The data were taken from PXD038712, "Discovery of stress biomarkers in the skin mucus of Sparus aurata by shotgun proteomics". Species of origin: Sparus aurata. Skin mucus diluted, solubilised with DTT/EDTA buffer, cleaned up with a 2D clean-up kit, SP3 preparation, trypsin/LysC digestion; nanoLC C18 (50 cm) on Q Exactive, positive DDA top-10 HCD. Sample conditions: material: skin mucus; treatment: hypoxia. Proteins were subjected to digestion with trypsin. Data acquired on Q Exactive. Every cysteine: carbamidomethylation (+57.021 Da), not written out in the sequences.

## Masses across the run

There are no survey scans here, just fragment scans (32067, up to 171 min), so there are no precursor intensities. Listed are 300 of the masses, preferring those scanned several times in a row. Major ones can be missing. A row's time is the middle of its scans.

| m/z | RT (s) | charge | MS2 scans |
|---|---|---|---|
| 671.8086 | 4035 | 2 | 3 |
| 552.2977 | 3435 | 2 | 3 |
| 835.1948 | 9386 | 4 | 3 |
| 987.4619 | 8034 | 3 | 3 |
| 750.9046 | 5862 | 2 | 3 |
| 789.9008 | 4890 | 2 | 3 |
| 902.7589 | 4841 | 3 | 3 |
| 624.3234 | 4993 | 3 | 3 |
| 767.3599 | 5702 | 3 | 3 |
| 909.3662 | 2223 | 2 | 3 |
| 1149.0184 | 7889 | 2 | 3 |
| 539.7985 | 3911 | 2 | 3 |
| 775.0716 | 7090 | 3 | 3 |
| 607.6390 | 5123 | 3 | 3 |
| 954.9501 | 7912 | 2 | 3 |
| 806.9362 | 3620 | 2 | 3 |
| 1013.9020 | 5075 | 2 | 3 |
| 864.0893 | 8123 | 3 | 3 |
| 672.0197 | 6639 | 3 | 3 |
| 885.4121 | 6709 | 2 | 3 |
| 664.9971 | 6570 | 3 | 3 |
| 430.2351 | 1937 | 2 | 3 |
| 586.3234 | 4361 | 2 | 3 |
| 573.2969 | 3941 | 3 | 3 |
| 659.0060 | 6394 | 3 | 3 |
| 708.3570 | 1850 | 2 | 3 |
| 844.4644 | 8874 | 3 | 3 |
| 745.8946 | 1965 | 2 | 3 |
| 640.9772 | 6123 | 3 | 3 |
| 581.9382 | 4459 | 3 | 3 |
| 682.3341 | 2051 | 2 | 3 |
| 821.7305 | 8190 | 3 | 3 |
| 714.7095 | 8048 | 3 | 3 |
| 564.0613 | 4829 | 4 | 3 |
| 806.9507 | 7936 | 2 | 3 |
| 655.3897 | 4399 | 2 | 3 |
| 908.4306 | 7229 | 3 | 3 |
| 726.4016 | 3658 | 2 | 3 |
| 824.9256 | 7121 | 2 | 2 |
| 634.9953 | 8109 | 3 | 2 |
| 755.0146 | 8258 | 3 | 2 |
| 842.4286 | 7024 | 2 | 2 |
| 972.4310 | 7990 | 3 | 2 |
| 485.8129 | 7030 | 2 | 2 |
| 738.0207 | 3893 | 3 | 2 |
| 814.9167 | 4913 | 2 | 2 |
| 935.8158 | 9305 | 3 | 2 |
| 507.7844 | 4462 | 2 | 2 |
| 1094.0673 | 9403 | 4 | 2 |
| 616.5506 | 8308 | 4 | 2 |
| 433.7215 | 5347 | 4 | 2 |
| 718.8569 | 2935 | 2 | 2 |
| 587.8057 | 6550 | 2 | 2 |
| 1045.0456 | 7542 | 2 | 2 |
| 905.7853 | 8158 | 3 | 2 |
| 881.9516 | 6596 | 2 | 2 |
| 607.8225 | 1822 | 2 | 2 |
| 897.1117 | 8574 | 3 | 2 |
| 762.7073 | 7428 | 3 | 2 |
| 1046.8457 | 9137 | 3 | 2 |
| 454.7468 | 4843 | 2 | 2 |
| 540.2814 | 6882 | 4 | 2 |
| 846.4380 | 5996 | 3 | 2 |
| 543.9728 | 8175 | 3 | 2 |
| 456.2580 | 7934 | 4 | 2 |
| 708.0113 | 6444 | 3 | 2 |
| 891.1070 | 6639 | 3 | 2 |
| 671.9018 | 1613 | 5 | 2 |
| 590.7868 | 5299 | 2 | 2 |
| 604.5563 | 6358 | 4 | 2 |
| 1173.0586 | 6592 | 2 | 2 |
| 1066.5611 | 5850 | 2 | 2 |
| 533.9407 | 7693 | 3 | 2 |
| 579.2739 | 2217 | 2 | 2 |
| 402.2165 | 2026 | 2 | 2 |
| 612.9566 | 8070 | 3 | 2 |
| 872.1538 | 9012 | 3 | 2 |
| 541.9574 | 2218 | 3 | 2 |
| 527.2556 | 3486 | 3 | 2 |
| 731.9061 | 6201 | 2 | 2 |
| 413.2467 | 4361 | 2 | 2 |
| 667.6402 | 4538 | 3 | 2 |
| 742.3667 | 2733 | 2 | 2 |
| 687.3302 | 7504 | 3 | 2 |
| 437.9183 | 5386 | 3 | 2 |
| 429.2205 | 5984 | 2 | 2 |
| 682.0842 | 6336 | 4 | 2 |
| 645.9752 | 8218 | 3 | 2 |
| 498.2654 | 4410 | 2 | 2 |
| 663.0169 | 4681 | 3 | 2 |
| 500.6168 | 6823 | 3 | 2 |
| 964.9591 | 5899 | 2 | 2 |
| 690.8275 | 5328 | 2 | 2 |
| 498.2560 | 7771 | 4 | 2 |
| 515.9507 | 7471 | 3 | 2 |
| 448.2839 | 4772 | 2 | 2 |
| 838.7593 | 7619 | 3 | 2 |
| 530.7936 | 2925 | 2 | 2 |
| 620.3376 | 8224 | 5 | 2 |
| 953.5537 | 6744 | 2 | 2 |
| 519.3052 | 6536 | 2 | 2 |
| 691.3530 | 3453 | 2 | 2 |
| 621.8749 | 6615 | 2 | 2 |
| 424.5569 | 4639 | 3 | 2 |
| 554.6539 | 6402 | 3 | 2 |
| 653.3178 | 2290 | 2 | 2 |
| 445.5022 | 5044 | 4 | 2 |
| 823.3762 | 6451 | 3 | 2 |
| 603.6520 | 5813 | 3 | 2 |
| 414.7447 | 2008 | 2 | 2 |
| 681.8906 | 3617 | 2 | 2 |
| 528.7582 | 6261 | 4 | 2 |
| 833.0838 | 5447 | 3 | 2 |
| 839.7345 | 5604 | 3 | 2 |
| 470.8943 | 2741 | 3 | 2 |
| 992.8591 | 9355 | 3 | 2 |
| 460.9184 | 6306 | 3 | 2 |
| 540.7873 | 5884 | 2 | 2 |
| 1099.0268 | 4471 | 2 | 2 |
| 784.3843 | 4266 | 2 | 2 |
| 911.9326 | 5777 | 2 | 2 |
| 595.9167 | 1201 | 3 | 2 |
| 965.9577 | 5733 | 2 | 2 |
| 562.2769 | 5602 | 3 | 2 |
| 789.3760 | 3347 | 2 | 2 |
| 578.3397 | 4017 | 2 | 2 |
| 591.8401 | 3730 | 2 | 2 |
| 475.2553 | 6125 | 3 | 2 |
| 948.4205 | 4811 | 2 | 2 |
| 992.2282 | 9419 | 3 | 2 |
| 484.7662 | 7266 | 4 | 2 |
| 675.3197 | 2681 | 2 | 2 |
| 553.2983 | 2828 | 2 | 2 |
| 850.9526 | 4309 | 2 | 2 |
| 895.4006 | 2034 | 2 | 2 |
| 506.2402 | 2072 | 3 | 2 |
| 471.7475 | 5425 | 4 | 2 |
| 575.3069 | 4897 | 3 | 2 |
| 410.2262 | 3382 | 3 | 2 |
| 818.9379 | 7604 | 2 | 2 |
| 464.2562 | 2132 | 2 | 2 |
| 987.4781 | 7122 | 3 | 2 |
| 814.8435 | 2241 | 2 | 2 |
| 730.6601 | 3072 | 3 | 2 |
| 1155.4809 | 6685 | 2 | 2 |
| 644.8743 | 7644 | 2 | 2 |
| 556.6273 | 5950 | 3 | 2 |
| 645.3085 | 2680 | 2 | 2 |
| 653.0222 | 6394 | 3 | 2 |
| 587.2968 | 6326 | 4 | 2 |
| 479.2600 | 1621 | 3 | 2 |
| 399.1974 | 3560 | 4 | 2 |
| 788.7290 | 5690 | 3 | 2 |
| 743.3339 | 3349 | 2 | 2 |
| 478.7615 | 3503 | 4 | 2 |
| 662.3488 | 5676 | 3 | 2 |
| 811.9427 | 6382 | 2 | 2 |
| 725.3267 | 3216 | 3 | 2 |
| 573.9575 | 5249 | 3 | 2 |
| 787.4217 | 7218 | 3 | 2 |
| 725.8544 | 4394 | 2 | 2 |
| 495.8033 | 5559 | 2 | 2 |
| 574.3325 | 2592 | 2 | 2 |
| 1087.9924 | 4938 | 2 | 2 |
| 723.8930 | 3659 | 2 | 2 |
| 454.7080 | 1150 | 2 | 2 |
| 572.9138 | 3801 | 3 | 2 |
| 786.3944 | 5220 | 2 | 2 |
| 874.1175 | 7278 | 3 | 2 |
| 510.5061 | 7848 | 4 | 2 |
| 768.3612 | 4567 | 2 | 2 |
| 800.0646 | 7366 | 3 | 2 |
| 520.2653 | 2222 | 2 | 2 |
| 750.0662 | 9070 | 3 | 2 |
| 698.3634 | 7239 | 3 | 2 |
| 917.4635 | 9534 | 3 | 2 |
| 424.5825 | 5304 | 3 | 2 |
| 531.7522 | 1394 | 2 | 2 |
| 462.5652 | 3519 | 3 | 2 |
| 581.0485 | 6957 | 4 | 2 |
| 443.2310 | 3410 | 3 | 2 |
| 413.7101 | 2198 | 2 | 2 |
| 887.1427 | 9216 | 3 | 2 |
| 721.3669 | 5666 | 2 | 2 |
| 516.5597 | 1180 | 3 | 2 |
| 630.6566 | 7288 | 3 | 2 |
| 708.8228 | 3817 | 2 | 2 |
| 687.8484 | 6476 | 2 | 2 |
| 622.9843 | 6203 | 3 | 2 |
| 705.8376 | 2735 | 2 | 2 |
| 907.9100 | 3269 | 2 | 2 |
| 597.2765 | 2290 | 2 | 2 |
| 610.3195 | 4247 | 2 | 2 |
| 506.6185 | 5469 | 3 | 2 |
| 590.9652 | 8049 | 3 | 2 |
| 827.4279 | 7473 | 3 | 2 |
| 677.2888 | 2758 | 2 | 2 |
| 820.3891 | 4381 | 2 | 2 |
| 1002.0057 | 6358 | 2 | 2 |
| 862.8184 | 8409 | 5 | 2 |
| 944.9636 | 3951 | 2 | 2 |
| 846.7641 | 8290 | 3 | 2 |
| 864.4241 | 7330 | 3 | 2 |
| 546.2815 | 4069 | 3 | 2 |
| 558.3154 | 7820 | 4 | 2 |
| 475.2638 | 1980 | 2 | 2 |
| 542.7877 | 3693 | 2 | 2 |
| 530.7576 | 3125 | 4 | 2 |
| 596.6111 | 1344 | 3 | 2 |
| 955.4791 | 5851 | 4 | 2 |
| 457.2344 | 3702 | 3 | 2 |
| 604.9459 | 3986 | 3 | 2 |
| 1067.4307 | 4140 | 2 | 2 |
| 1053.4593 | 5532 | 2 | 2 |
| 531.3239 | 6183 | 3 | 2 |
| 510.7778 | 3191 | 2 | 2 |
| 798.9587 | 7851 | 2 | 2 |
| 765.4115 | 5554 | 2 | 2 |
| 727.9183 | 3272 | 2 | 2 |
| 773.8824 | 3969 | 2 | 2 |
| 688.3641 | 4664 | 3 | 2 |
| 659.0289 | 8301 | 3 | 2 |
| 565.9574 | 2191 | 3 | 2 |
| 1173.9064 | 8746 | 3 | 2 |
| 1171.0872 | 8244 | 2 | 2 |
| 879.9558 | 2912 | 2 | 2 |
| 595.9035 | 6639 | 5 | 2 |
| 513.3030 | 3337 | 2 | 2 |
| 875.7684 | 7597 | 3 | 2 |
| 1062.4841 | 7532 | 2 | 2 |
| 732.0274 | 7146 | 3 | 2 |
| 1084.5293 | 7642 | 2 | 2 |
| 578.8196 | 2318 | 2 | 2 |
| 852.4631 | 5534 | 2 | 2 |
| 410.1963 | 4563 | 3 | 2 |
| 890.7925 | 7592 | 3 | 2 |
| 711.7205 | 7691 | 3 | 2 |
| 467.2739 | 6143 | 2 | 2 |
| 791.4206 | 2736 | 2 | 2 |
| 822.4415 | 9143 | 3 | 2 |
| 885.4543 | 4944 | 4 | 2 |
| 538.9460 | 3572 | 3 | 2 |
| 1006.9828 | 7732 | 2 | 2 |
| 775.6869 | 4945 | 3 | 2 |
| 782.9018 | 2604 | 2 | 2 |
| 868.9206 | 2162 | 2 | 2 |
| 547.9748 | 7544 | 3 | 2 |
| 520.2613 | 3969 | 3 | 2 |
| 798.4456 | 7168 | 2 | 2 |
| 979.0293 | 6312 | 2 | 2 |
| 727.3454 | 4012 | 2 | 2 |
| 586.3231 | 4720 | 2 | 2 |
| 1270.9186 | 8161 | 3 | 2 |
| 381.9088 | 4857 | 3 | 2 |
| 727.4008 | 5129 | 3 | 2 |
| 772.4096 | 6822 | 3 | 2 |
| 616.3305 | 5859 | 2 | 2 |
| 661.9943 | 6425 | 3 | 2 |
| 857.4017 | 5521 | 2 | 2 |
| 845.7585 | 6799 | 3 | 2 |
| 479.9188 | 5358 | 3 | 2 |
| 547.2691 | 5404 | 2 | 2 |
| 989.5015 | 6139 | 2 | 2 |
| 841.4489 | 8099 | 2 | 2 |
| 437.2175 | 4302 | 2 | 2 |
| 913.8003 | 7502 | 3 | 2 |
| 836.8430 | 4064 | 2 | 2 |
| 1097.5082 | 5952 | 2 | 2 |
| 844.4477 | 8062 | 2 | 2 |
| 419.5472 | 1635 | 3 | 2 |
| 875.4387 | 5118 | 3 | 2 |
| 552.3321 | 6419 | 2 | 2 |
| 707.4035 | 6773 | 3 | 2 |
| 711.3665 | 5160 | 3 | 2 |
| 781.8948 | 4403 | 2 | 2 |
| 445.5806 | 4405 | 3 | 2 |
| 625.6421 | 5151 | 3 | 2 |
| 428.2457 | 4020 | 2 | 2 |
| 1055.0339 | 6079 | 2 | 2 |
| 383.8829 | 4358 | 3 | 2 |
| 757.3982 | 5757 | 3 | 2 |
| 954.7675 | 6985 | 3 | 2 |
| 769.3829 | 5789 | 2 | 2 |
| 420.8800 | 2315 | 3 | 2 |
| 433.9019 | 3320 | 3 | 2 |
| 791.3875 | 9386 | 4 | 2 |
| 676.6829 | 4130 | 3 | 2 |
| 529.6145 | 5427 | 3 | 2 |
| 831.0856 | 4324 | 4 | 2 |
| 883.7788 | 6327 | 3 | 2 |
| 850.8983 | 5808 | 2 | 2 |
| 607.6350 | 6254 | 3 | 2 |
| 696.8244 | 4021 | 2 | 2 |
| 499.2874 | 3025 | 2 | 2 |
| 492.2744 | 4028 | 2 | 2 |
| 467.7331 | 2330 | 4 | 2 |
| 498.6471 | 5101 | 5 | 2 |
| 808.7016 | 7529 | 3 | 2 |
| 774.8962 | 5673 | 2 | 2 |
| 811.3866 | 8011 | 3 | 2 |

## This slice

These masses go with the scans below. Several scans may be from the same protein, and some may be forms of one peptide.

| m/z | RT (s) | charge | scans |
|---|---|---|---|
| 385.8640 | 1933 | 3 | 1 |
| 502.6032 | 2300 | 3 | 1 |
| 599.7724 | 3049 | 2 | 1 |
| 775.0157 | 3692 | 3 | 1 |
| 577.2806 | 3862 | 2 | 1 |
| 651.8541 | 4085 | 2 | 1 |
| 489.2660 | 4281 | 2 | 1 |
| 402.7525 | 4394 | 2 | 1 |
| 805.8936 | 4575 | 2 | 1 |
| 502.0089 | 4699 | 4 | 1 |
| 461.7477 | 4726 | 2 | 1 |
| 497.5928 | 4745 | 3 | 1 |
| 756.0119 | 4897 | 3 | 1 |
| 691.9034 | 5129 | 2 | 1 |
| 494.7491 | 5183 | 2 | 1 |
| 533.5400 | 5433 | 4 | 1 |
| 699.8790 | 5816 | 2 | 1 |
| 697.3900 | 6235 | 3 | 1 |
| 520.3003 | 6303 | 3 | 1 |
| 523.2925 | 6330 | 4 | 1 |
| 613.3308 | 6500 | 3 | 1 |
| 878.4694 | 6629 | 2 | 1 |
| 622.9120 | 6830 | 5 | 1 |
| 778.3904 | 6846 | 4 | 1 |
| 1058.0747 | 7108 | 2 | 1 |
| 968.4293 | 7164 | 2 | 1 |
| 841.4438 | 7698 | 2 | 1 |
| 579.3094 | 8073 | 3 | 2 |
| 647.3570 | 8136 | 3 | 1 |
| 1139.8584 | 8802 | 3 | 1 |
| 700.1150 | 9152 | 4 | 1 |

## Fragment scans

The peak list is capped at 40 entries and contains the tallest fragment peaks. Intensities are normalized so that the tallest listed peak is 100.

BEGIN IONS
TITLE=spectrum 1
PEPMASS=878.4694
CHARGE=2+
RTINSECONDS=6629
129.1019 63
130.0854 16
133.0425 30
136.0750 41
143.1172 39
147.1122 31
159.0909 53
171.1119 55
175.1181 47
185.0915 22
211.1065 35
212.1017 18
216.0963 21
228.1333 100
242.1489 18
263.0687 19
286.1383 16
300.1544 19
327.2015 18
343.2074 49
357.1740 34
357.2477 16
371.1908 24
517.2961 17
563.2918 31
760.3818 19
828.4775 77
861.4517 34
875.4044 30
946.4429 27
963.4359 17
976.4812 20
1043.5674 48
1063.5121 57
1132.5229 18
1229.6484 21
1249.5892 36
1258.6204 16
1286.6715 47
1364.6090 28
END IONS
Proposed sequence: AVADLGWSQPTLIQEK
How sure: confident
Protein: Probable ATP-dependent RNA helicase DDX56 (DDX56, A0A671YP35)
Matched peaks: 828.4775 = y7, 129.1019 = y1-H2O, 171.1119 = b2, 159.0909 = imm W, 1043.5674 = y9, 1286.6715 = y11, 143.1172 = a2, 357.1740 = b4, 147.1122 = y1, 371.1908 = IQE internal, 1229.6484 = y10, 300.1544 = ADL internal, 242.1489 = b3, 517.2961 = y4, 286.1383 = VAD internal, 130.0854 = y1-NH3
Probable second peptide in the scan: LNYDWSDANLGYPAR [z=2] - 175.1181 = y1, 228.1333 = b2, 343.2074 = y3, 563.2918 = y5, 861.4517 = y8, 976.4812 = y9, 1063.5121 = y10, 1249.5892 = y11, 1364.6090 = y12

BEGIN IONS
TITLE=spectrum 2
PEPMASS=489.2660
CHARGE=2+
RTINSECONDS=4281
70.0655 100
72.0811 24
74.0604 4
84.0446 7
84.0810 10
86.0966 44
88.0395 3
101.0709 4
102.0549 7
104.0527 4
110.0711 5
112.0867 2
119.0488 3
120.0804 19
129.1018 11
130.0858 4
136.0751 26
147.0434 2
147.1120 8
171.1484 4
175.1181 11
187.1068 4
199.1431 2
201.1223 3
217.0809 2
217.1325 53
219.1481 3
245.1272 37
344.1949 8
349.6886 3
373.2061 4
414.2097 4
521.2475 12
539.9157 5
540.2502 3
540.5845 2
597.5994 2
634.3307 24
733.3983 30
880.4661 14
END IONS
Proposed sequence: PFVLSCVR
How sure: confident
Protein: Aspartate aminotransferase (GOT2, A0A671UCE4)
Matched peaks: 70.0655 = imm P, 217.1325 = a2, 86.0966 = imm L/I, 245.1272 = b2, 733.3983 = y6, 634.3307 = y5, 72.0811 = imm V, 120.0804 = imm F, 880.4661 = y7, 521.2475 = y4, 175.1181 = y1, 344.1949 = b3, 201.1223 = LS internal, 112.0867 = imm R-NH3

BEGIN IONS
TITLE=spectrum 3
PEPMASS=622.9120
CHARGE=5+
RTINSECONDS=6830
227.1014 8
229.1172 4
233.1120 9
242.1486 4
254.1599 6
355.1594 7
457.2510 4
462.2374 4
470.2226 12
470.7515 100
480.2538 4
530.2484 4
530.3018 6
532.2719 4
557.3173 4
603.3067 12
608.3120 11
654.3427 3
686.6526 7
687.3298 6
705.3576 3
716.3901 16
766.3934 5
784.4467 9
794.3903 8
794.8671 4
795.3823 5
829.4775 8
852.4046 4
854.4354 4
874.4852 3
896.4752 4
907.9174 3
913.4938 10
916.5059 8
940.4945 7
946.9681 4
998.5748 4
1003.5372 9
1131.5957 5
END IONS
Proposed sequence: IPEQSVIMLHACAHNPTGVDPRPEQWK
How sure: possible
Protein: Aspartate aminotransferase (GOT2, A0A671UCE4), if the peptide is right
Matched peaks: 470.7515 = y7(2+), 470.2226 = PTGVD internal, 608.3120 = PRPEQ internal, 794.3903 = b14(2+), 355.1594 = PEQ internal, 940.4945 = y7, 480.2538 = PRPE internal, 462.2374 = y7-NH3(2+), 705.3576 = y12(2+), 654.3427 = b6

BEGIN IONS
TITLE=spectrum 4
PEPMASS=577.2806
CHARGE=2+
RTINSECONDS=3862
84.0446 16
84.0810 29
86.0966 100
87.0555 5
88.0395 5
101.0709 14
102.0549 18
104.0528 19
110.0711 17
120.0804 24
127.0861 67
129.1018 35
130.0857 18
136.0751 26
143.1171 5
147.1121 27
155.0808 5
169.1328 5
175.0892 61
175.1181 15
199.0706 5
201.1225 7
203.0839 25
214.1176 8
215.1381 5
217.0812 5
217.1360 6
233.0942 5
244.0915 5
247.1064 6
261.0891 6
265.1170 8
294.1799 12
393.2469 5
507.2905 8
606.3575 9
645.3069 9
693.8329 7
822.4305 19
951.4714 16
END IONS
Proposed sequence: AMESEVNVFK
How sure: confident
Protein: THO complex 5 (THOC5, A0A671W2X4)
Matched peaks: 175.0892 = a2, 129.1018 = y1-H2O, 84.0810 = imm K-NH3, 147.1121 = y1, 203.0839 = b2, 120.0804 = imm F, 822.4305 = y7, 104.0528 = imm M, 130.0857 = y1-NH3, 102.0549 = imm E, 84.0446 = imm E-H2O, 951.4714 = y8, 294.1799 = y2, 606.3575 = y5, 507.2905 = y4, 393.2469 = y3, 87.0555 = imm N

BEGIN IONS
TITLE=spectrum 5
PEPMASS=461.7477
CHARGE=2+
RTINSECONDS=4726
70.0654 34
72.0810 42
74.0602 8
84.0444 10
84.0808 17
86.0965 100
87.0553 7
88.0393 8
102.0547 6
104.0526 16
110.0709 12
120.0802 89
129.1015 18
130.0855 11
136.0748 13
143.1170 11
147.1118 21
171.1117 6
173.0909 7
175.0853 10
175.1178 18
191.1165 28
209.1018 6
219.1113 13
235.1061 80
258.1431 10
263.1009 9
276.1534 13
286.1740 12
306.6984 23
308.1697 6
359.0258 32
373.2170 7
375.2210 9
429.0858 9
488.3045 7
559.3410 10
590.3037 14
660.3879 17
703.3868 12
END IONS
Proposed sequence: DFTALVEK
How sure: confident
Protein: AIG1-type G domain-containing protein (A0A671UBE0)
Matched peaks: 86.0965 = imm L/I, 120.0802 = imm F, 235.1061 = a2, 72.0810 = imm V, 147.1118 = y1, 129.1015 = y1-H2O, 660.3879 = y6, 84.0808 = imm K-NH3, 276.1534 = y2, 286.1740 = TAL internal, 130.0855 = y1-NH3, 84.0444 = imm E-H2O, 559.3410 = y5, 258.1431 = y2-H2O, 375.2210 = y3, 263.1009 = b2, 74.0602 = imm T, 88.0393 = a1, 173.0909 = TA internal, 488.3045 = y4, 102.0547 = imm E

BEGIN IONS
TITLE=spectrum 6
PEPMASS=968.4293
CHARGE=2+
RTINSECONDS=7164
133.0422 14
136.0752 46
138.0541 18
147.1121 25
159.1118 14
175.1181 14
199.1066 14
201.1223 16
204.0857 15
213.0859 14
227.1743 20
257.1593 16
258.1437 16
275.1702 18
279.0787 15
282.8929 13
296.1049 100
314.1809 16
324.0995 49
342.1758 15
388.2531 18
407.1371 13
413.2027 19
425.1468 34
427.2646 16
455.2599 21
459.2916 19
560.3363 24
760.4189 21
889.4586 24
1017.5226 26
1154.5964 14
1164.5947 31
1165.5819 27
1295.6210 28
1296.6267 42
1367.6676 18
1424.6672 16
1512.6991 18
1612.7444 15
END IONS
Proposed sequence: CYTSEMFQEAETAIQK
How sure: confident
Protein: AIG1-type G domain-containing protein (A0A671UBE0)
Matched peaks: 296.1049 = a2, 324.0995 = b2, 136.0752 = imm Y, 1296.6267 = y11 13C, 425.1468 = b3, 1164.5947 = y10, 1295.6210 = y11, 1017.5226 = y9, 147.1121 = y1, 560.3363 = y5, 889.4586 = y8, 760.4189 = y7, 459.2916 = y4, 388.2531 = y3, 275.1702 = y2, 1424.6672 = y12, 258.1437 = y2-NH3, 257.1593 = y2-H2O, 1612.7444 = y14, 133.0422 = a1, 407.1371 = b3-H2O

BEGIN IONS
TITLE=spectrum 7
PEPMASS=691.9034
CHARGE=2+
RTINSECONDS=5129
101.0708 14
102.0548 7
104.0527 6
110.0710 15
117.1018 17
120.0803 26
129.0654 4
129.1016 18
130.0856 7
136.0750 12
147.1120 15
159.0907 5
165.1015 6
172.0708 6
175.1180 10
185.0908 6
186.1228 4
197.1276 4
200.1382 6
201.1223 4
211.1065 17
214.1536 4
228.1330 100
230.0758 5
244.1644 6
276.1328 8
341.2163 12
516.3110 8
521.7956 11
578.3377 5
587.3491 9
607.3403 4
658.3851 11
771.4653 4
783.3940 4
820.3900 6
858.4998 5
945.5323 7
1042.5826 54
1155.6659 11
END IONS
Proposed sequence: VQLPSSLAAGAQLK
How sure: confident
Protein: Dolichyl-diphosphooligosaccharide--protein glycosyltransferase subunit 1 (RPN1, A0A671VF76)
Matched peaks: 228.1330 = b2, 1042.5826 = y11, 129.1016 = y1-H2O, 211.1065 = b2-NH3, 147.1120 = y1, 101.0708 = imm Q, 341.2163 = b3, 658.3851 = y7, 521.7956 = y11(2+), 1155.6659 = y12, 587.3491 = y6, 516.3110 = y5, 130.0856 = y1-NH3, 945.5323 = y10, 200.1382 = a2, 185.0908 = PS internal, 578.3377 = y12(2+), 858.4998 = y9, 201.1223 = SL internal, 771.4653 = y8, 129.0654 = AG internal

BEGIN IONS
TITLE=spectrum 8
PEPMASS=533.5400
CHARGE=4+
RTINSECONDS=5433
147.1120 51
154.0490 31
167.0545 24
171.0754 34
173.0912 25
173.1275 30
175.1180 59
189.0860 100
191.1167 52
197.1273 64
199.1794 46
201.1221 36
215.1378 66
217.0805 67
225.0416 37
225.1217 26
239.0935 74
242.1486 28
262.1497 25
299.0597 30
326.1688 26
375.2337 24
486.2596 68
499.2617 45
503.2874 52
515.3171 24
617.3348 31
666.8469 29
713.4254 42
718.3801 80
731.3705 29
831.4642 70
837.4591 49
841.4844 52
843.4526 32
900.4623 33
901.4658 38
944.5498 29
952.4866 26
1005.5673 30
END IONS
Proposed sequence: SELQGPRPGHQLLTNQISR
How sure: confident
Protein: THO complex 5 (THOC5, A0A671W2X4)
Matched peaks: 189.0860 = a2, 718.3801 = y6, 831.4642 = y7, 486.2596 = y4-NH3, 217.0805 = b2, 175.1180 = y1, 503.2874 = y4, 837.4591 = y15(2+), 617.3348 = y5, 944.5498 = y8, 262.1497 = y2, 375.2337 = y3

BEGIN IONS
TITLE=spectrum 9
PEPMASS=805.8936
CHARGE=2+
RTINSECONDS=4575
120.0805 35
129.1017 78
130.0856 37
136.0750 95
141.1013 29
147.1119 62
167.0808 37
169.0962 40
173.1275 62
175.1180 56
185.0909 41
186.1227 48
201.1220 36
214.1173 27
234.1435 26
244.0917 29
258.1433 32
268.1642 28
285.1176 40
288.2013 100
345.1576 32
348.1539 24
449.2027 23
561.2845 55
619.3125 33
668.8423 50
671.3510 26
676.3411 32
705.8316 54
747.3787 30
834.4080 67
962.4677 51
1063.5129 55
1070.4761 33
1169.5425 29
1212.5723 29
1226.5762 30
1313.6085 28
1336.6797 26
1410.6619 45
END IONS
Proposed sequence: TVPSYTQSAAAMDLR
How sure: confident
Protein: Membrane-associated guanylate kinase, WW and PDZ domain-containing protein 3 (MAGI3, A0A671WBL7)
Matched peaks: 288.2013 = y2, 136.0750 = imm Y, 834.4080 = y8, 173.1275 = a2, 175.1180 = y1, 1063.5129 = y10, 705.8316 = y13(2+), 962.4677 = y9, 1410.6619 = y13, 185.0909 = PS internal, 167.0808 = PS-H2O internal, 201.1220 = b2, 345.1576 = AAAM internal, 676.3411 = y6, 1226.5762 = y11, 747.3787 = y7, 1313.6085 = y12, 214.1173 = AAA internal, 348.1539 = PSY internal, 449.2027 = PSYT internal

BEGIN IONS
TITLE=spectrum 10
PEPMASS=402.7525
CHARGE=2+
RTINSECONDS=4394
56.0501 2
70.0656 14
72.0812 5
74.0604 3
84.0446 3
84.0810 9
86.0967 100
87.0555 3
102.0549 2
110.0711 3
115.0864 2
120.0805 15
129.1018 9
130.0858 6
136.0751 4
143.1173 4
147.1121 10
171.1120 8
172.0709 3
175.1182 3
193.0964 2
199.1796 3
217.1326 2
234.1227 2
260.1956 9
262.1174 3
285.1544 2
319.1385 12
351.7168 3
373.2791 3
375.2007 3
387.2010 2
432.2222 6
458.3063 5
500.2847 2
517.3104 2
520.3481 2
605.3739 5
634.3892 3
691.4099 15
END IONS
Proposed sequence: LGNFILK
How sure: confident
Protein: AIG1-type G domain-containing protein (A0A671UBE0)
Matched peaks: 86.0967 = imm L/I, 691.4099 = y6, 120.0805 = imm F, 319.1385 = GNF internal, 147.1121 = y1, 129.1018 = y1-H2O, 260.1956 = y2, 84.0810 = imm K-NH3, 171.1120 = b2, 130.0858 = y1-NH3, 432.2222 = b4, 143.1173 = a2, 87.0555 = imm N, 172.0709 = GN internal, 634.3892 = y5, 262.1174 = NF internal, 375.2007 = NFI internal, 373.2791 = y3, 285.1544 = b3, 234.1227 = NF-CO internal, 520.3481 = y4

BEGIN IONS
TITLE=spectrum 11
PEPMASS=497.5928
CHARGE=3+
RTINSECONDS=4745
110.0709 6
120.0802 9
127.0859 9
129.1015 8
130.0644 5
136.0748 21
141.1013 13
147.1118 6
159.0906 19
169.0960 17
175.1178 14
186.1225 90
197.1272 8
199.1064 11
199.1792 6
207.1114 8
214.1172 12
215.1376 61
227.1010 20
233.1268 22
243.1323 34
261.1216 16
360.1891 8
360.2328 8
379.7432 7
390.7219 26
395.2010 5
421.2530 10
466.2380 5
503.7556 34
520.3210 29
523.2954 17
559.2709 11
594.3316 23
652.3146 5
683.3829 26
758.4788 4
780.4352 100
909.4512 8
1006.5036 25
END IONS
Proposed sequence: LEIEPEWAYGRK
How sure: confident
Protein: peptidylprolyl isomerase (FKBP3, A0A671YNT9)
Matched peaks: 215.1376 = a2, 503.7556 = y8(2+), 243.1323 = b2, 1006.5036 = y8, 594.3316 = y5, 136.0748 = imm Y, 159.0906 = imm W, 523.2954 = y4, 559.2709 = y9-H2O(2+), 360.2328 = y3, 909.4512 = y7, 129.1015 = y1-H2O, 147.1118 = y1
Probable second peptide in the scan: NVPYVFVR [z=2] - 175.1178 = y1, 214.1172 = b2, 421.2530 = y3, 520.3210 = y4, 683.3829 = y5, 780.4352 = y6

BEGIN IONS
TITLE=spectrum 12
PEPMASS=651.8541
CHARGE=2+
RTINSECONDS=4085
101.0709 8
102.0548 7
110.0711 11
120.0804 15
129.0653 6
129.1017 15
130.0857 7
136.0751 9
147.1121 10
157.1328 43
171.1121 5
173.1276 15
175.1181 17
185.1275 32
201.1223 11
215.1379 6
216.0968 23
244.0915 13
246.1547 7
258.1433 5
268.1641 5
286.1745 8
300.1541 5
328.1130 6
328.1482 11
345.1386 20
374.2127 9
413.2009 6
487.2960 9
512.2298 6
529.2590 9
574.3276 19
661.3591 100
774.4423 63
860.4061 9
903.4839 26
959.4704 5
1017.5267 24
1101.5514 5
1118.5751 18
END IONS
Proposed sequence: ALTNEISSLQAR
How sure: confident
Protein: Dolichyl-diphosphooligosaccharide--protein glycosyltransferase subunit 1 (RPN1, A0A671VF76)
Matched peaks: 661.3591 = y6, 774.4423 = y7, 157.1328 = a2, 185.1275 = b2, 903.4839 = y8, 1017.5267 = y9, 216.0968 = TN internal, 345.1386 = TNE internal, 574.3276 = y5, 1118.5751 = y10, 175.1181 = y1, 173.1276 = IS-CO internal, 244.0915 = NE internal, 201.1223 = IS internal, 529.2590 = b5, 374.2127 = y3, 487.2960 = y4, 101.0709 = imm Q, 286.1745 = b3, 102.0548 = imm E, 246.1547 = y2, 512.2298 = b5-NH3, 215.1379 = LT internal, 1101.5514 = y10-NH3, 268.1641 = b3-H2O

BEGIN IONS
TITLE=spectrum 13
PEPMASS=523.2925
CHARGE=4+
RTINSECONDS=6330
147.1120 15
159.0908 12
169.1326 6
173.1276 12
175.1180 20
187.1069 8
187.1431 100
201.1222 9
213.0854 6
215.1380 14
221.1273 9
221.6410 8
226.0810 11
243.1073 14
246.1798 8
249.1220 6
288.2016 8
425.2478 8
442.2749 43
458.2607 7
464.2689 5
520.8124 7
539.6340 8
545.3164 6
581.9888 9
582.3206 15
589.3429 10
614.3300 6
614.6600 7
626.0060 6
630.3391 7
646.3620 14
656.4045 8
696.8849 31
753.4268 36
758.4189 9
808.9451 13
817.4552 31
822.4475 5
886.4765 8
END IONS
Proposed sequence: TLNQQLTNHIRDTLPGLR
How sure: confident
Protein: Dynamin-2 (DNM2, A0A671YUL6)
Matched peaks: 187.1431 = a2, 442.2749 = y4, 753.4268 = y13(2+), 696.8849 = y12(2+), 817.4552 = y14(2+), 175.1180 = y1, 215.1380 = b2, 646.3620 = y11(2+), 243.1073 = NQ internal, 808.9451 = y14-NH3(2+), 589.3429 = y10(2+), 288.2016 = y2, 656.4045 = y6, 425.2478 = y4-NH3, 221.6410 = y4(2+), 520.8124 = y9(2+), 626.0060 = y16(3+), 464.2689 = y8(2+)

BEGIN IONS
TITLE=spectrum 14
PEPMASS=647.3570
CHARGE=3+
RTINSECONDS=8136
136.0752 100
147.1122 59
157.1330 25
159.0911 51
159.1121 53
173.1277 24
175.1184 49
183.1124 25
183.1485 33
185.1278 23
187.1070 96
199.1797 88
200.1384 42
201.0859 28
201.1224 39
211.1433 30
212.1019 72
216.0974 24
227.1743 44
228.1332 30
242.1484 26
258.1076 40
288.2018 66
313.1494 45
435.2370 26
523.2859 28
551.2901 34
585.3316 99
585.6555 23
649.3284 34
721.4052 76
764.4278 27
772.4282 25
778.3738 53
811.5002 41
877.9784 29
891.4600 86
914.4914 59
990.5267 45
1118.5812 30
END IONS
Proposed sequence: VSPNTPLLQVLEDVCKK
How sure: confident
Protein: ASPSCR1 tether for SLC2A4, UBX domain containing (aspscr1, A0A671TLF3)
Matched peaks: 187.1070 = b2, 891.4600 = y7, 721.4052 = y12(2+), 147.1122 = y1, 159.1121 = a2, 778.3738 = y6, 313.1494 = PNT internal, 990.5267 = y8, 649.3284 = y5, 1118.5812 = y9, 523.2859 = PNTPL internal, 435.2370 = y3

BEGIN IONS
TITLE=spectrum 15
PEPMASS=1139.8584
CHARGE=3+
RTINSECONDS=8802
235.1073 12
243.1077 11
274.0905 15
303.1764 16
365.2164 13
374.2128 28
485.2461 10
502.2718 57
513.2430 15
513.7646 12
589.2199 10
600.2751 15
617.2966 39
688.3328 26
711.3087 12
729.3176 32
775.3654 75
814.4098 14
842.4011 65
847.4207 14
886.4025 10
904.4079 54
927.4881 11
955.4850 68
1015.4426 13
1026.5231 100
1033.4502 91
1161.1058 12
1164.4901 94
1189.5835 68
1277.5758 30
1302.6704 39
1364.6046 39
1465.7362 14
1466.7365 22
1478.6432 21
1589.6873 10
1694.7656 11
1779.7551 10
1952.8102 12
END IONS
Proposed sequence: DFIHSELLAYLYSSGDQNSLMEESADQAQR
How sure: confident
Protein: Dynamin-2 (DNM2, A0A671YUL6)
Matched peaks: 1026.5231 = b9, 1164.4901 = y10, 1033.4502 = y9, 775.3654 = y7, 1189.5835 = b10, 955.4850 = b8, 842.4011 = b7, 502.2718 = y4, 904.4079 = y8, 617.2966 = y5, 1302.6704 = b11, 1364.6046 = y12, 729.3176 = b6, 1277.5758 = y11, 374.2128 = y3, 688.3328 = y6, 1466.7365 = b12 13C, 1478.6432 = y13, 303.1764 = y2, 600.2751 = b5, 513.2430 = b4, 1465.7362 = b12, 814.4098 = a7, 1015.4426 = y9-H2O, 711.3087 = b6-H2O, 235.1073 = a2, 1952.8102 = y18, 513.7646 = b9(2+), 927.4881 = a8, 243.1077 = QN internal, 485.2461 = y4-NH3, 1589.6873 = y14-NH3, 886.4025 = y8-H2O

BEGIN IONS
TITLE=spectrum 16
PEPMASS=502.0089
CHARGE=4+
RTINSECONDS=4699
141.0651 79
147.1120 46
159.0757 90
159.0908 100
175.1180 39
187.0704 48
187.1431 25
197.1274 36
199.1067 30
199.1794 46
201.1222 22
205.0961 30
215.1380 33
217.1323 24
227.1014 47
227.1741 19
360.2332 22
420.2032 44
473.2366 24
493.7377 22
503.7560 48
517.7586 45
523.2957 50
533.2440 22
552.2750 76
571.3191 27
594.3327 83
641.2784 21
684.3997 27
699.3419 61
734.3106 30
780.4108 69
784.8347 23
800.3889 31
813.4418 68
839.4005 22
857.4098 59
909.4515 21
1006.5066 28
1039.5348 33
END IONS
Against scan 11, this peptide measures about 514.25 Da heavier. Recurring here: scan 11's y1, y3, y4, y5, y7, y8 and y8(2+).
Proposed sequence: GETARLEIEPEWAYGRK
How sure: confident
Protein: peptidylprolyl isomerase (FKBP3, A0A671YNT9)
Matched peaks: 159.0908 = imm W, 159.0757 = a2, 594.3327 = y5, 780.4108 = y6, 523.2957 = y4, 187.0704 = b2, 503.7560 = y8(2+), 147.1120 = y1, 1006.5066 = y8, 360.2332 = y3, 909.4515 = y7

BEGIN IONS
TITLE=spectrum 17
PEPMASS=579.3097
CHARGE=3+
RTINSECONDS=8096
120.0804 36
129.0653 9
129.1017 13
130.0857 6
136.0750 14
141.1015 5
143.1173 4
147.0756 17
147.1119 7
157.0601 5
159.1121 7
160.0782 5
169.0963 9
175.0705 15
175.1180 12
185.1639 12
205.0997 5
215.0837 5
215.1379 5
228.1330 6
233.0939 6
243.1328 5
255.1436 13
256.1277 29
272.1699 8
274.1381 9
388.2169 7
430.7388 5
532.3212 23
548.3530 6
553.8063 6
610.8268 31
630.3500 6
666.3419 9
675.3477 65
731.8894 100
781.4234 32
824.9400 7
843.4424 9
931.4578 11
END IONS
Proposed sequence: SSVLENFVGRDFLPR
How sure: confident
Protein: Dynamin-2 (DNM2, A0A671YUL6)
Matched peaks: 731.8894 = y12(2+), 675.3477 = y11(2+), 120.0804 = imm F, 781.4234 = y13(2+), 610.8268 = y10(2+), 256.1277 = b3-H2O, 532.3212 = y4, 147.0756 = a2, 175.0705 = b2, 255.1436 = y2-NH3, 175.1180 = y1, 274.1381 = b3, 843.4424 = y7-NH3, 666.3419 = y11-H2O(2+), 272.1699 = y2, 824.9400 = y14(2+), 553.8063 = y9(2+), 430.7388 = y7(2+), 215.1379 = LE-CO internal, 157.0601 = b2-H2O, 243.1328 = LE internal

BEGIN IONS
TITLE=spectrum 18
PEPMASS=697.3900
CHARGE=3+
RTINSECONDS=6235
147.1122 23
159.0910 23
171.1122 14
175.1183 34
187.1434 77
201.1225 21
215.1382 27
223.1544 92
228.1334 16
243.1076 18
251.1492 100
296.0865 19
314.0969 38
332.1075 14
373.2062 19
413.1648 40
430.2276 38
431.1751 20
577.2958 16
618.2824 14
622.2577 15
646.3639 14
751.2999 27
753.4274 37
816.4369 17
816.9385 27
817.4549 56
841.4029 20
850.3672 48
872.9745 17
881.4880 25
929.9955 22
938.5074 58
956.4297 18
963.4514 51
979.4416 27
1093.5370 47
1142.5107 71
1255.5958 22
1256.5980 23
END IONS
The same neutral mass as scan 13, at another charge, but 2 min earlier. Recurring here: scan 13's b2, y1, y11(2+), y13(2+) and y14(2+).
Proposed sequence: TLNQQLTNHIRDTLPGLR
How sure: probable
Protein: Dynamin-2 (DNM2, A0A671YUL6)
Matched peaks: 187.1434 = a2, 938.5074 = y16(2+), 817.4549 = y14(2+), 753.4274 = y13(2+), 175.1183 = y1, 215.1382 = b2, 881.4880 = y15(2+), 929.9955 = y16-NH3(2+), 872.9745 = y15-NH3(2+), 646.3639 = y11(2+)

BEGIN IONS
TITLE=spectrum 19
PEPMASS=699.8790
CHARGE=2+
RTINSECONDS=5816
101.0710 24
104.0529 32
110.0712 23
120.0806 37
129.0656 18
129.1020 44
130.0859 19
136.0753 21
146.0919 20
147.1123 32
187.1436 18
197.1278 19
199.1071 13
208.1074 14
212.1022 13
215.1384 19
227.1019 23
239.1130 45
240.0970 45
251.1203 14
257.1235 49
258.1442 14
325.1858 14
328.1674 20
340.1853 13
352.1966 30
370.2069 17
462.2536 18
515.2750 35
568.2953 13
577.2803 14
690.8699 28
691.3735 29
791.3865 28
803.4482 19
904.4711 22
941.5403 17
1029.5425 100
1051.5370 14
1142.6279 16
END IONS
Proposed sequence: QQIPELLDSVEK
How sure: probable
Lower-ranked matches: QQIPELLDTVDK - unlikely
More than one peptide fits the precursor and some of the fragments.
Protein: AIG1-type G domain-containing protein (A0A671UBE0)
Matched peaks (first sequence): 1029.5425 = y9, 257.1235 = b2, 240.0970 = b2-NH3, 239.1130 = b2-H2O, 129.1020 = y1-H2O, 515.2750 = y9(2+), 147.1123 = y1, 352.1966 = b3-H2O, 691.3735 = parent-H2O(2+) 13C, 690.8699 = parent-H2O(2+), 101.0710 = a1, 227.1019 = PE internal, 803.4482 = y7, 130.0859 = y1-NH3, 462.2536 = y4, 370.2069 = b3, 1142.6279 = y10, 577.2803 = y5, 258.1442 = y2-H2O, 340.1853 = IPE internal, 568.2953 = PELLD internal, 199.1071 = PE-CO internal

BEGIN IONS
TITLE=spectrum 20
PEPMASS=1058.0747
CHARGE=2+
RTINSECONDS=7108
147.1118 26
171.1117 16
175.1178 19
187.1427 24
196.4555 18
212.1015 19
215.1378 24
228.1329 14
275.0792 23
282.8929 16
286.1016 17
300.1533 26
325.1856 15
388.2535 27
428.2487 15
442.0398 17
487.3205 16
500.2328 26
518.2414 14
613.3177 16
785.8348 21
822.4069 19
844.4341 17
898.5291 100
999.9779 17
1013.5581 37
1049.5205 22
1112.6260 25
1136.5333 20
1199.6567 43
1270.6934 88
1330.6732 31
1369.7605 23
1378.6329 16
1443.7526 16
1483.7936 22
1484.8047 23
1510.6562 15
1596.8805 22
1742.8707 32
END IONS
Proposed sequence: unknown

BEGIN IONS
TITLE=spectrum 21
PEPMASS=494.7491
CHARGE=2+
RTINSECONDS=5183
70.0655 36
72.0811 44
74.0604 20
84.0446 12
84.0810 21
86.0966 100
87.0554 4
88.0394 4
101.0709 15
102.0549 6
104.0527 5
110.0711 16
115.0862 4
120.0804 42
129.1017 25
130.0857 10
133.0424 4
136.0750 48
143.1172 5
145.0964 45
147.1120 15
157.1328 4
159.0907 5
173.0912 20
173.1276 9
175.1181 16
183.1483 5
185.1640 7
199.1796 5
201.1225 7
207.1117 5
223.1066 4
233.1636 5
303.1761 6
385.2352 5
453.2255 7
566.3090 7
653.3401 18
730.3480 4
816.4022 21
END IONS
Proposed sequence: TAYSLFMR
How sure: confident
Protein: Cytochrome c oxidase assembly factor 7 (COA7, A0A671V8S5)
Matched peaks: 86.0966 = imm L/I, 136.0750 = imm Y, 145.0964 = a2, 120.0804 = imm F, 816.4022 = y6, 173.0912 = b2, 74.0604 = a1, 653.3401 = y5, 175.1181 = y1, 173.1276 = SL-CO internal, 566.3090 = y4, 201.1225 = SL internal, 453.2255 = y3, 104.0527 = imm M

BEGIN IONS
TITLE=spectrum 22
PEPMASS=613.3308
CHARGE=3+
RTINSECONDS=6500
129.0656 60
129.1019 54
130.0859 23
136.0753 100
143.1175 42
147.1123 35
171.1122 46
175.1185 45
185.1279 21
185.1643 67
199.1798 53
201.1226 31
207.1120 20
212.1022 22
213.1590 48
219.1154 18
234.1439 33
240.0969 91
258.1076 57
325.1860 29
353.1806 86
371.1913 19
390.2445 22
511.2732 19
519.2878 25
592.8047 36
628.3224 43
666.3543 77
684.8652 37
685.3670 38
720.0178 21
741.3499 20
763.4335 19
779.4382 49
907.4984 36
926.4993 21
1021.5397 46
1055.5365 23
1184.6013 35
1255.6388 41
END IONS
Proposed sequence: EQLVIAYNQLFESKR
How sure: confident
Protein: peptidylprolyl isomerase (FKBP3, A0A671YNT9)
Matched peaks: 136.0753 = imm Y, 240.0969 = b2-H2O, 353.1806 = b3-H2O, 666.3543 = y5, 185.1643 = LV-CO internal, 258.1076 = b2, 779.4382 = y6, 213.1590 = LV internal, 1021.5397 = y8, 175.1185 = y1, 628.3224 = y10(2+), 1255.6388 = y10, 685.3670 = y11(2+) 13C, 684.8652 = y11(2+), 907.4984 = y7, 592.8047 = y9(2+), 1184.6013 = y9, 519.2878 = y4, 390.2445 = y3, 185.1279 = IA internal, 371.1913 = b3, 511.2732 = y8(2+)

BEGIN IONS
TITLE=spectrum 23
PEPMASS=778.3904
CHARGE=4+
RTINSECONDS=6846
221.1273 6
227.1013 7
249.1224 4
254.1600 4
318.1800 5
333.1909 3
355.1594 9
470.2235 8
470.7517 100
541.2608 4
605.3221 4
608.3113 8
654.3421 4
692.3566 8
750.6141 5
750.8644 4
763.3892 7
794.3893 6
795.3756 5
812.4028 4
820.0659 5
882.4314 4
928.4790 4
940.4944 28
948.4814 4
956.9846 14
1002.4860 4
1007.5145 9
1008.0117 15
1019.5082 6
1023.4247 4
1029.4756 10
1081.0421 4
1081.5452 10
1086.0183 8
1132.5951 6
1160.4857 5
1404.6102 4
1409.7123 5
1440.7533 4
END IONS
Proposed sequence: IPEQSVIMLHACAHNPTGVDPRPEQWK
How sure: possible
Protein: Aspartate aminotransferase (GOT2, A0A671UCE4), if the peptide is right
Matched peaks: 470.7517 = y7(2+), 940.4944 = y7, 355.1594 = PEQ internal, 608.3113 = PRPEQ internal, 470.2235 = PTGVD internal, 1086.0183 = b20(2+), 227.1013 = PE internal, 1019.5082 = b19-H2O(2+), 794.3893 = b14(2+), 1409.7123 = y12, 254.1600 = PR internal, 654.3421 = b6, 541.2608 = PEQSV internal, 333.1909 = y2
Probable second peptide in the scan: VAFTGSTEVGHLIQQASGSSNLK [z=3] - 318.1800 = b3, 605.3221 = y6, 692.3566 = y7, 763.3892 = y8, 1132.5951 = y11

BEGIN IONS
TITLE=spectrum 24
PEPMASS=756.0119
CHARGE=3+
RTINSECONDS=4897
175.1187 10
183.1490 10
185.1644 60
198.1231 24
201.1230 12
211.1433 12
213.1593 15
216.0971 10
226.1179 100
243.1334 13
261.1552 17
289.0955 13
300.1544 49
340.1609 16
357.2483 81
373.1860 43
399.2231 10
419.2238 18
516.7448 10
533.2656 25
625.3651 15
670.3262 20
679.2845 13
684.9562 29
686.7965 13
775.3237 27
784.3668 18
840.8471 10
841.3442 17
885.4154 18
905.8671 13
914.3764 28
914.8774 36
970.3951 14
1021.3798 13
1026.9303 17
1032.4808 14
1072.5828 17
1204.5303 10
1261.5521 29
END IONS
Proposed sequence: VIPQFMCQGGDFTNHNGTGGK as its M+1 isotope
How sure: probable
Protein: Peptidyl-prolyl cis-trans isomerase (PPIF, A0A671XFE4)
Matched peaks: 185.1644 = a2, 373.1860 = PQF internal, 914.8774 = y17(2+) 13C, 684.9562 = y19(3+), 1261.5521 = y13, 914.3764 = y17(2+), 775.3237 = y15(2+), 533.2656 = y6, 670.3262 = y7, 419.2238 = y5, 784.3668 = y8, 885.4154 = y9, 841.3442 = y16(2+) 13C, 1026.9303 = y19(2+), 261.1552 = y3, 213.1593 = b2, 1032.4808 = y10, 905.8671 = y17-NH3(2+), 686.7965 = y14-NH3(2+), 1204.5303 = y12, 840.8471 = y16(2+), 516.7448 = y10(2+), 216.0971 = GTG internal

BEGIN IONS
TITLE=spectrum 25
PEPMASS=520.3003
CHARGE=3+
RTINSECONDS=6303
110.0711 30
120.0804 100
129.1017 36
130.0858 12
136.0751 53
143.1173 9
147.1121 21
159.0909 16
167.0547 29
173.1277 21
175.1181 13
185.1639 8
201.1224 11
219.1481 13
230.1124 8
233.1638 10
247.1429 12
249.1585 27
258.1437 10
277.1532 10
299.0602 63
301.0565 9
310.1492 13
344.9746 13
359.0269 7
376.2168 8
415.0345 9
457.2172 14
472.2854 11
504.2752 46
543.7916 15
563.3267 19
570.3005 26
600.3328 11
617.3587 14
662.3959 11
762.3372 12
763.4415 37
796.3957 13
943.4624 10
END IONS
Proposed sequence: VFILGPSHHVPLSR
How sure: probable
Protein: Protein MEMO1 (MEMO1, A0A671TYP4)
Matched peaks: 120.0804 = imm F, 110.0711 = imm H, 543.7916 = y10(2+), 219.1481 = a2, 175.1181 = y1, 247.1429 = b2, 472.2854 = y4, 600.3328 = y11(2+)
Probable second peptide in the scan: TAHFLPEFLGATQK [z=3] - 147.1121 = y1, 310.1492 = b3, 376.2168 = y3, 457.2172 = b4, 504.2752 = y5, 570.3005 = b5, 617.3587 = y6, 796.3957 = b7, 943.4624 = b8

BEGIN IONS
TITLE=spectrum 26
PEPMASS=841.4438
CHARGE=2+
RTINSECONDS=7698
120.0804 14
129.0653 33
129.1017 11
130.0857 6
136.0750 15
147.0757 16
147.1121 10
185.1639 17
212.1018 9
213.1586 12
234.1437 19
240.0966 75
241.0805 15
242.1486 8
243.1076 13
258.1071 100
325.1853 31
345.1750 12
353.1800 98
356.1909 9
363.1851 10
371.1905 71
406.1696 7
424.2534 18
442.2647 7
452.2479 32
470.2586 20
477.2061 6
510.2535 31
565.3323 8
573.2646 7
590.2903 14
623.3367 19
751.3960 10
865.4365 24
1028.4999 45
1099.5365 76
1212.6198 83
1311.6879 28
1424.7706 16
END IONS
Relative to scan 22, the neutral mass is about 156.10 Da lighter. The peaks in common include scan 22's b2 and b3. Shifted by that mass: that scan's y3 to 234.1437 (y2 here), y4 to 363.1851 (y3 here), y5 to 510.2535 (y4 here), y6 to 623.3367 (y5 here), y7 to 751.3960 (y6 here).
Proposed sequence: EQLVIAYNQLFESK
How sure: confident
Protein: peptidylprolyl isomerase (FKBP3, A0A671YNT9)
Matched peaks: 258.1071 = b2, 353.1800 = b3-H2O, 1212.6198 = y10, 1099.5365 = y9, 240.0966 = b2-H2O, 371.1905 = b3, 1028.4999 = y8, 452.2479 = b4-H2O, 510.2535 = y4, 1311.6879 = y11, 865.4365 = y7, 470.2586 = b4, 234.1437 = y2, 623.3367 = y5, 185.1639 = LV-CO internal, 1424.7706 = y12, 241.0805 = b2-NH3, 136.0750 = imm Y, 120.0804 = imm F, 243.1076 = NQ internal, 213.1586 = LV internal, 345.1750 = y3-H2O, 129.1017 = y1-H2O, 147.1121 = y1, 751.3960 = y6, 363.1851 = y3, 356.1909 = NQL internal, 242.1486 = QL internal, 565.3323 = b5-H2O, 406.1696 = YNQ internal, 442.2647 = a4, 130.0857 = y1-NH3, 477.2061 = AYNQ internal

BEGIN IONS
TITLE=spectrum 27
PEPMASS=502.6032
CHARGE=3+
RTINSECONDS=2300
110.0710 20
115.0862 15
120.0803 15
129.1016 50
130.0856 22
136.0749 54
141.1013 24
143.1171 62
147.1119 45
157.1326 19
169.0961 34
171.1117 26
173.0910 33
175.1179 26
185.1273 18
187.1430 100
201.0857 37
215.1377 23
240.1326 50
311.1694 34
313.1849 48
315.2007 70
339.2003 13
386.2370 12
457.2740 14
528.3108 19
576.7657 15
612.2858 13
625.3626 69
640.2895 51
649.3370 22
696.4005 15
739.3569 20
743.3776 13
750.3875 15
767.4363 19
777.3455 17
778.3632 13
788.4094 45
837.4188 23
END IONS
Proposed sequence: AEEAPAAVAAPAAAPAK
How sure: confident
Protein: Histone H1 (A0A671WRX3)
Matched peaks: 315.2007 = y3, 625.3626 = y7, 640.2895 = b7, 129.1016 = y1-H2O, 240.1326 = APA internal, 313.1849 = y7(2+), 147.1119 = y1, 201.0857 = b2, 311.1694 = APAA internal, 173.0910 = a2, 130.0856 = y1-NH3, 739.3569 = b8, 767.4363 = y9, 528.3108 = y6, 696.4005 = y8, 457.2740 = y5, 339.2003 = PAAV internal, 386.2370 = y4

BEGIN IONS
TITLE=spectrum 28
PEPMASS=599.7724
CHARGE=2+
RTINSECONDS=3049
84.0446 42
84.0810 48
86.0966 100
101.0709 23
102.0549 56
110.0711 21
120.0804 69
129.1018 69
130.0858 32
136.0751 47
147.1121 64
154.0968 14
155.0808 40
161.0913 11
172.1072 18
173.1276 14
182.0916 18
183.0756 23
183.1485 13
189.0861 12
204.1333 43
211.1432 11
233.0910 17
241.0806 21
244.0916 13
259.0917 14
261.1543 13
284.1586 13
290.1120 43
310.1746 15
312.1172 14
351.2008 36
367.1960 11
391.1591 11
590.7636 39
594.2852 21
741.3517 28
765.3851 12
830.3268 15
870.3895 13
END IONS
Proposed sequence: QAEEFNEFGK
How sure: confident
Protein: AIG1-type G domain-containing protein (A0A671UBE0)
Matched peaks: 129.1018 = y1-H2O, 120.0804 = imm F, 147.1121 = y1, 102.0549 = imm E, 84.0810 = imm K-NH3, 204.1333 = y2, 84.0446 = imm E-H2O, 590.7636 = parent-H2O(2+), 351.2008 = y3, 130.0858 = y1-NH3, 741.3517 = y6, 101.0709 = a1, 183.0756 = b2-NH3, 241.0806 = EE-H2O internal, 594.2852 = y5, 172.1072 = a2, 182.0916 = b2-H2O, 830.3268 = b7-H2O, 259.0917 = EE internal, 312.1172 = b3-NH3, 870.3895 = y7, 244.0916 = NE internal, 391.1591 = EFN internal

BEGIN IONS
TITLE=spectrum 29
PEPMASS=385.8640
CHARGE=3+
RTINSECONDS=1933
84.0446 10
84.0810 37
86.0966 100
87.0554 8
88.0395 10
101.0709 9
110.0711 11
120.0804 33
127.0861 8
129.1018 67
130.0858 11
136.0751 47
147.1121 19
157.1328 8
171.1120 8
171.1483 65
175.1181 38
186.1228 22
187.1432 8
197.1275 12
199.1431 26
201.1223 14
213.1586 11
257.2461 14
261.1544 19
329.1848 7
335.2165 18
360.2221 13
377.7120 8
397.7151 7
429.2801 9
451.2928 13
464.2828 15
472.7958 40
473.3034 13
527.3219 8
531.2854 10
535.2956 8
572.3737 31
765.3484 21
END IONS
Proposed sequence: VYKDDFNVR
How sure: probable
Protein: Galactocerebrosidase (GALC, A0A671XEL4)
Matched peaks: 136.0751 = imm Y, 175.1181 = y1, 84.0810 = imm K-NH3, 120.0804 = imm F, 765.3484 = y6, 88.0395 = imm D, 87.0554 = imm N, 535.2956 = y4

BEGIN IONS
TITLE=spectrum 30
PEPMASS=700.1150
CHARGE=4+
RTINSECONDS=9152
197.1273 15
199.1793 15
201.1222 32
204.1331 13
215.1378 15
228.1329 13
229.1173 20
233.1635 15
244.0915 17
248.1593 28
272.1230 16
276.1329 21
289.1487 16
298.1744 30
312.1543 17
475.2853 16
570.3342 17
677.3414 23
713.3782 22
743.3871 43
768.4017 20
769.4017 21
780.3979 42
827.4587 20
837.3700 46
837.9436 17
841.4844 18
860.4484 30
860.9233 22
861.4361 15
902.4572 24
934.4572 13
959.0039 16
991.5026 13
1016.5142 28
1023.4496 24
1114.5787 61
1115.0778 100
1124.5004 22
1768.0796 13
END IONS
Proposed sequence: VAVGDQPVDIEHQIREMLMQFITK
How sure: probable
Protein: Dynamin-2 (DNM2, A0A671YUL6)
Matched peaks: 1115.0778 = y18(2+) 13C, 1114.5787 = y18(2+), 743.3871 = y18(3+), 1016.5142 = y16(2+), 248.1593 = y2, 902.4572 = y14(2+), 769.4017 = y12(2+), 837.9436 = y13(2+), 312.1543 = PVD internal, 272.1230 = VGD internal, 959.0039 = y15(2+), 228.1329 = AVG internal

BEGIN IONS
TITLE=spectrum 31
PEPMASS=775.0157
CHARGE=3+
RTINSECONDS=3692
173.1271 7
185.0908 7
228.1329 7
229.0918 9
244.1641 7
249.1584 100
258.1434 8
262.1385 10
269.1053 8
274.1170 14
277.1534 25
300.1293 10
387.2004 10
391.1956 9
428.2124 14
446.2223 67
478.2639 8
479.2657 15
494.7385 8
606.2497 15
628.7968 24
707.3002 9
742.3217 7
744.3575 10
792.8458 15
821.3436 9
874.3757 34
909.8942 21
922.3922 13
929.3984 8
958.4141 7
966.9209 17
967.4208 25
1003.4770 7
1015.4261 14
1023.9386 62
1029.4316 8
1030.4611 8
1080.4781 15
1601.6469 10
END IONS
Proposed sequence: YLNNAYTREEFTNTCPSDK
How sure: confident
Protein: Chloride intracellular channel protein (CLIC4, A0A671WJR3)
Matched peaks: 249.1584 = a2, 446.2223 = y4, 1023.9386 = y17(2+), 874.3757 = y14(2+), 277.1534 = b2, 967.4208 = y16(2+) 13C, 909.8942 = y15(2+), 966.9209 = y16(2+), 1080.4781 = y18(2+), 606.2497 = y5, 792.8458 = y13(2+), 428.2124 = y4-H2O, 1015.4261 = y17-NH3(2+), 922.3922 = y8, 300.1293 = NNA internal, 262.1385 = y2, 821.3436 = y7, 707.3002 = y6, 391.1956 = b3, 229.0918 = NN internal, 958.4141 = y16-NH3(2+), 228.1329 = LN internal, 185.0908 = PS internal, 742.3217 = y12(2+)

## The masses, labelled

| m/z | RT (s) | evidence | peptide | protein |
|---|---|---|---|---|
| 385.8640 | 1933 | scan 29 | VYKDDFNVR | GALC |
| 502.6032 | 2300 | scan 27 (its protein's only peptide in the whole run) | AEEAPAAVAAPAAAPAK | Histone H1 (A0A671WRX3) (rests on one peptide) |
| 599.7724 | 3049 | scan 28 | QAEEFNEFGK | AIG1-type G domain-containing protein (A0A671UBE0) |
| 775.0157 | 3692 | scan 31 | YLNNAYTREEFTNTCPSDK | CLIC4 |
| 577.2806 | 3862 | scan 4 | AMESEVNVFK | THOC5 |
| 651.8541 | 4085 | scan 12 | ALTNEISSLQAR | RPN1 |
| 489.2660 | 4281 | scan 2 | PFVLSCVR | GOT2 |
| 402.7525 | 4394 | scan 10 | LGNFILK | AIG1-type G domain-containing protein (A0A671UBE0) |
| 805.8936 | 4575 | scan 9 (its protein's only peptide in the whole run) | TVPSYTQSAAAMDLR | MAGI3 (rests on one peptide) |
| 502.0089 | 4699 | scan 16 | GETARLEIEPEWAYGRK | FKBP3 |
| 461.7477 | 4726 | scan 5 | DFTALVEK | AIG1-type G domain-containing protein (A0A671UBE0) |
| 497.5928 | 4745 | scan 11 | LEIEPEWAYGRK | FKBP3 |
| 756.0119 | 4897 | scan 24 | VIPQFMCQGGDFTNHNGTGGK as its M+1 isotope | PPIF |
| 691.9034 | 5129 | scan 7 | VQLPSSLAAGAQLK | RPN1 |
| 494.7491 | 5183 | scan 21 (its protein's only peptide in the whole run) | TAYSLFMR | COA7 (rests on one peptide) |
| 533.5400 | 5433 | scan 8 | SELQGPRPGHQLLTNQISR | THOC5 |
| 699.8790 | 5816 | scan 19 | QQIPELLDSVEK | AIG1-type G domain-containing protein (A0A671UBE0) |
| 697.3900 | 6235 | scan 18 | TLNQQLTNHIRDTLPGLR | DNM2 |
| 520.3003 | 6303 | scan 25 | VFILGPSHHVPLSR | MEMO1 |
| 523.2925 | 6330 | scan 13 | TLNQQLTNHIRDTLPGLR | DNM2 |
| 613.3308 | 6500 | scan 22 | EQLVIAYNQLFESKR | FKBP3 |
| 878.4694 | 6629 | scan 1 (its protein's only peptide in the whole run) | AVADLGWSQPTLIQEK | DDX56 (rests on one peptide) |
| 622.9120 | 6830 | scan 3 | IPEQSVIMLHACAHNPTGVDPRPEQWK (uncertain) | GOT2, if the peptide is right |
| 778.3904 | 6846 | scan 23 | IPEQSVIMLHACAHNPTGVDPRPEQWK (uncertain) | GOT2, if the peptide is right |
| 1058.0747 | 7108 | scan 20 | unassigned | - |
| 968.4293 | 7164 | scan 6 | CYTSEMFQEAETAIQK | AIG1-type G domain-containing protein (A0A671UBE0) |
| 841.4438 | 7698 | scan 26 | EQLVIAYNQLFESK | FKBP3 |
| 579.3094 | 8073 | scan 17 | SSVLENFVGRDFLPR | DNM2 |
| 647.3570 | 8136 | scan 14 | VSPNTPLLQVLEDVCKK | aspscr1 |
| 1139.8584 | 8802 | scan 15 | DFIHSELLAYLYSSGDQNSLMEESADQAQR | DNM2 |
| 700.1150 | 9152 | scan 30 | VAVGDQPVDIEHQIREMLMQFITK | DNM2 |

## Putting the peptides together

- Scans 4 and 8: 2 peptides of THO complex 5 (THOC5, A0A671W2X4). These scans cover residues 604-632 of its 687 residues.
- Scans 5, 6, 10, 19 and 28: 5 peptides of AIG1-type G domain-containing protein (A0A671UBE0). These scans cover residues 98-104, 424-435, 680-695, 910-919 and 924-931 of its 998 residues.
- Scans 7 and 12: 2 peptides of Dolichyl-diphosphooligosaccharide--protein glycosyltransferase subunit 1 (RPN1, A0A671VF76). These scans cover residues 112-125 and 522-533 of its 604 residues.
- Scans 11, 16, 22 and 26: 4 peptides of peptidylprolyl isomerase (FKBP3, A0A671YNT9). These scans cover residues 58-72 and 183-199 of its 222 residues.
- Scans 13, 15, 17, 18 and 30: 4 peptides of Dynamin-2 (DNM2, A0A671YUL6). These scans cover residues 45-59, 143-166, 280-297 and 706-735 of its 889 residues.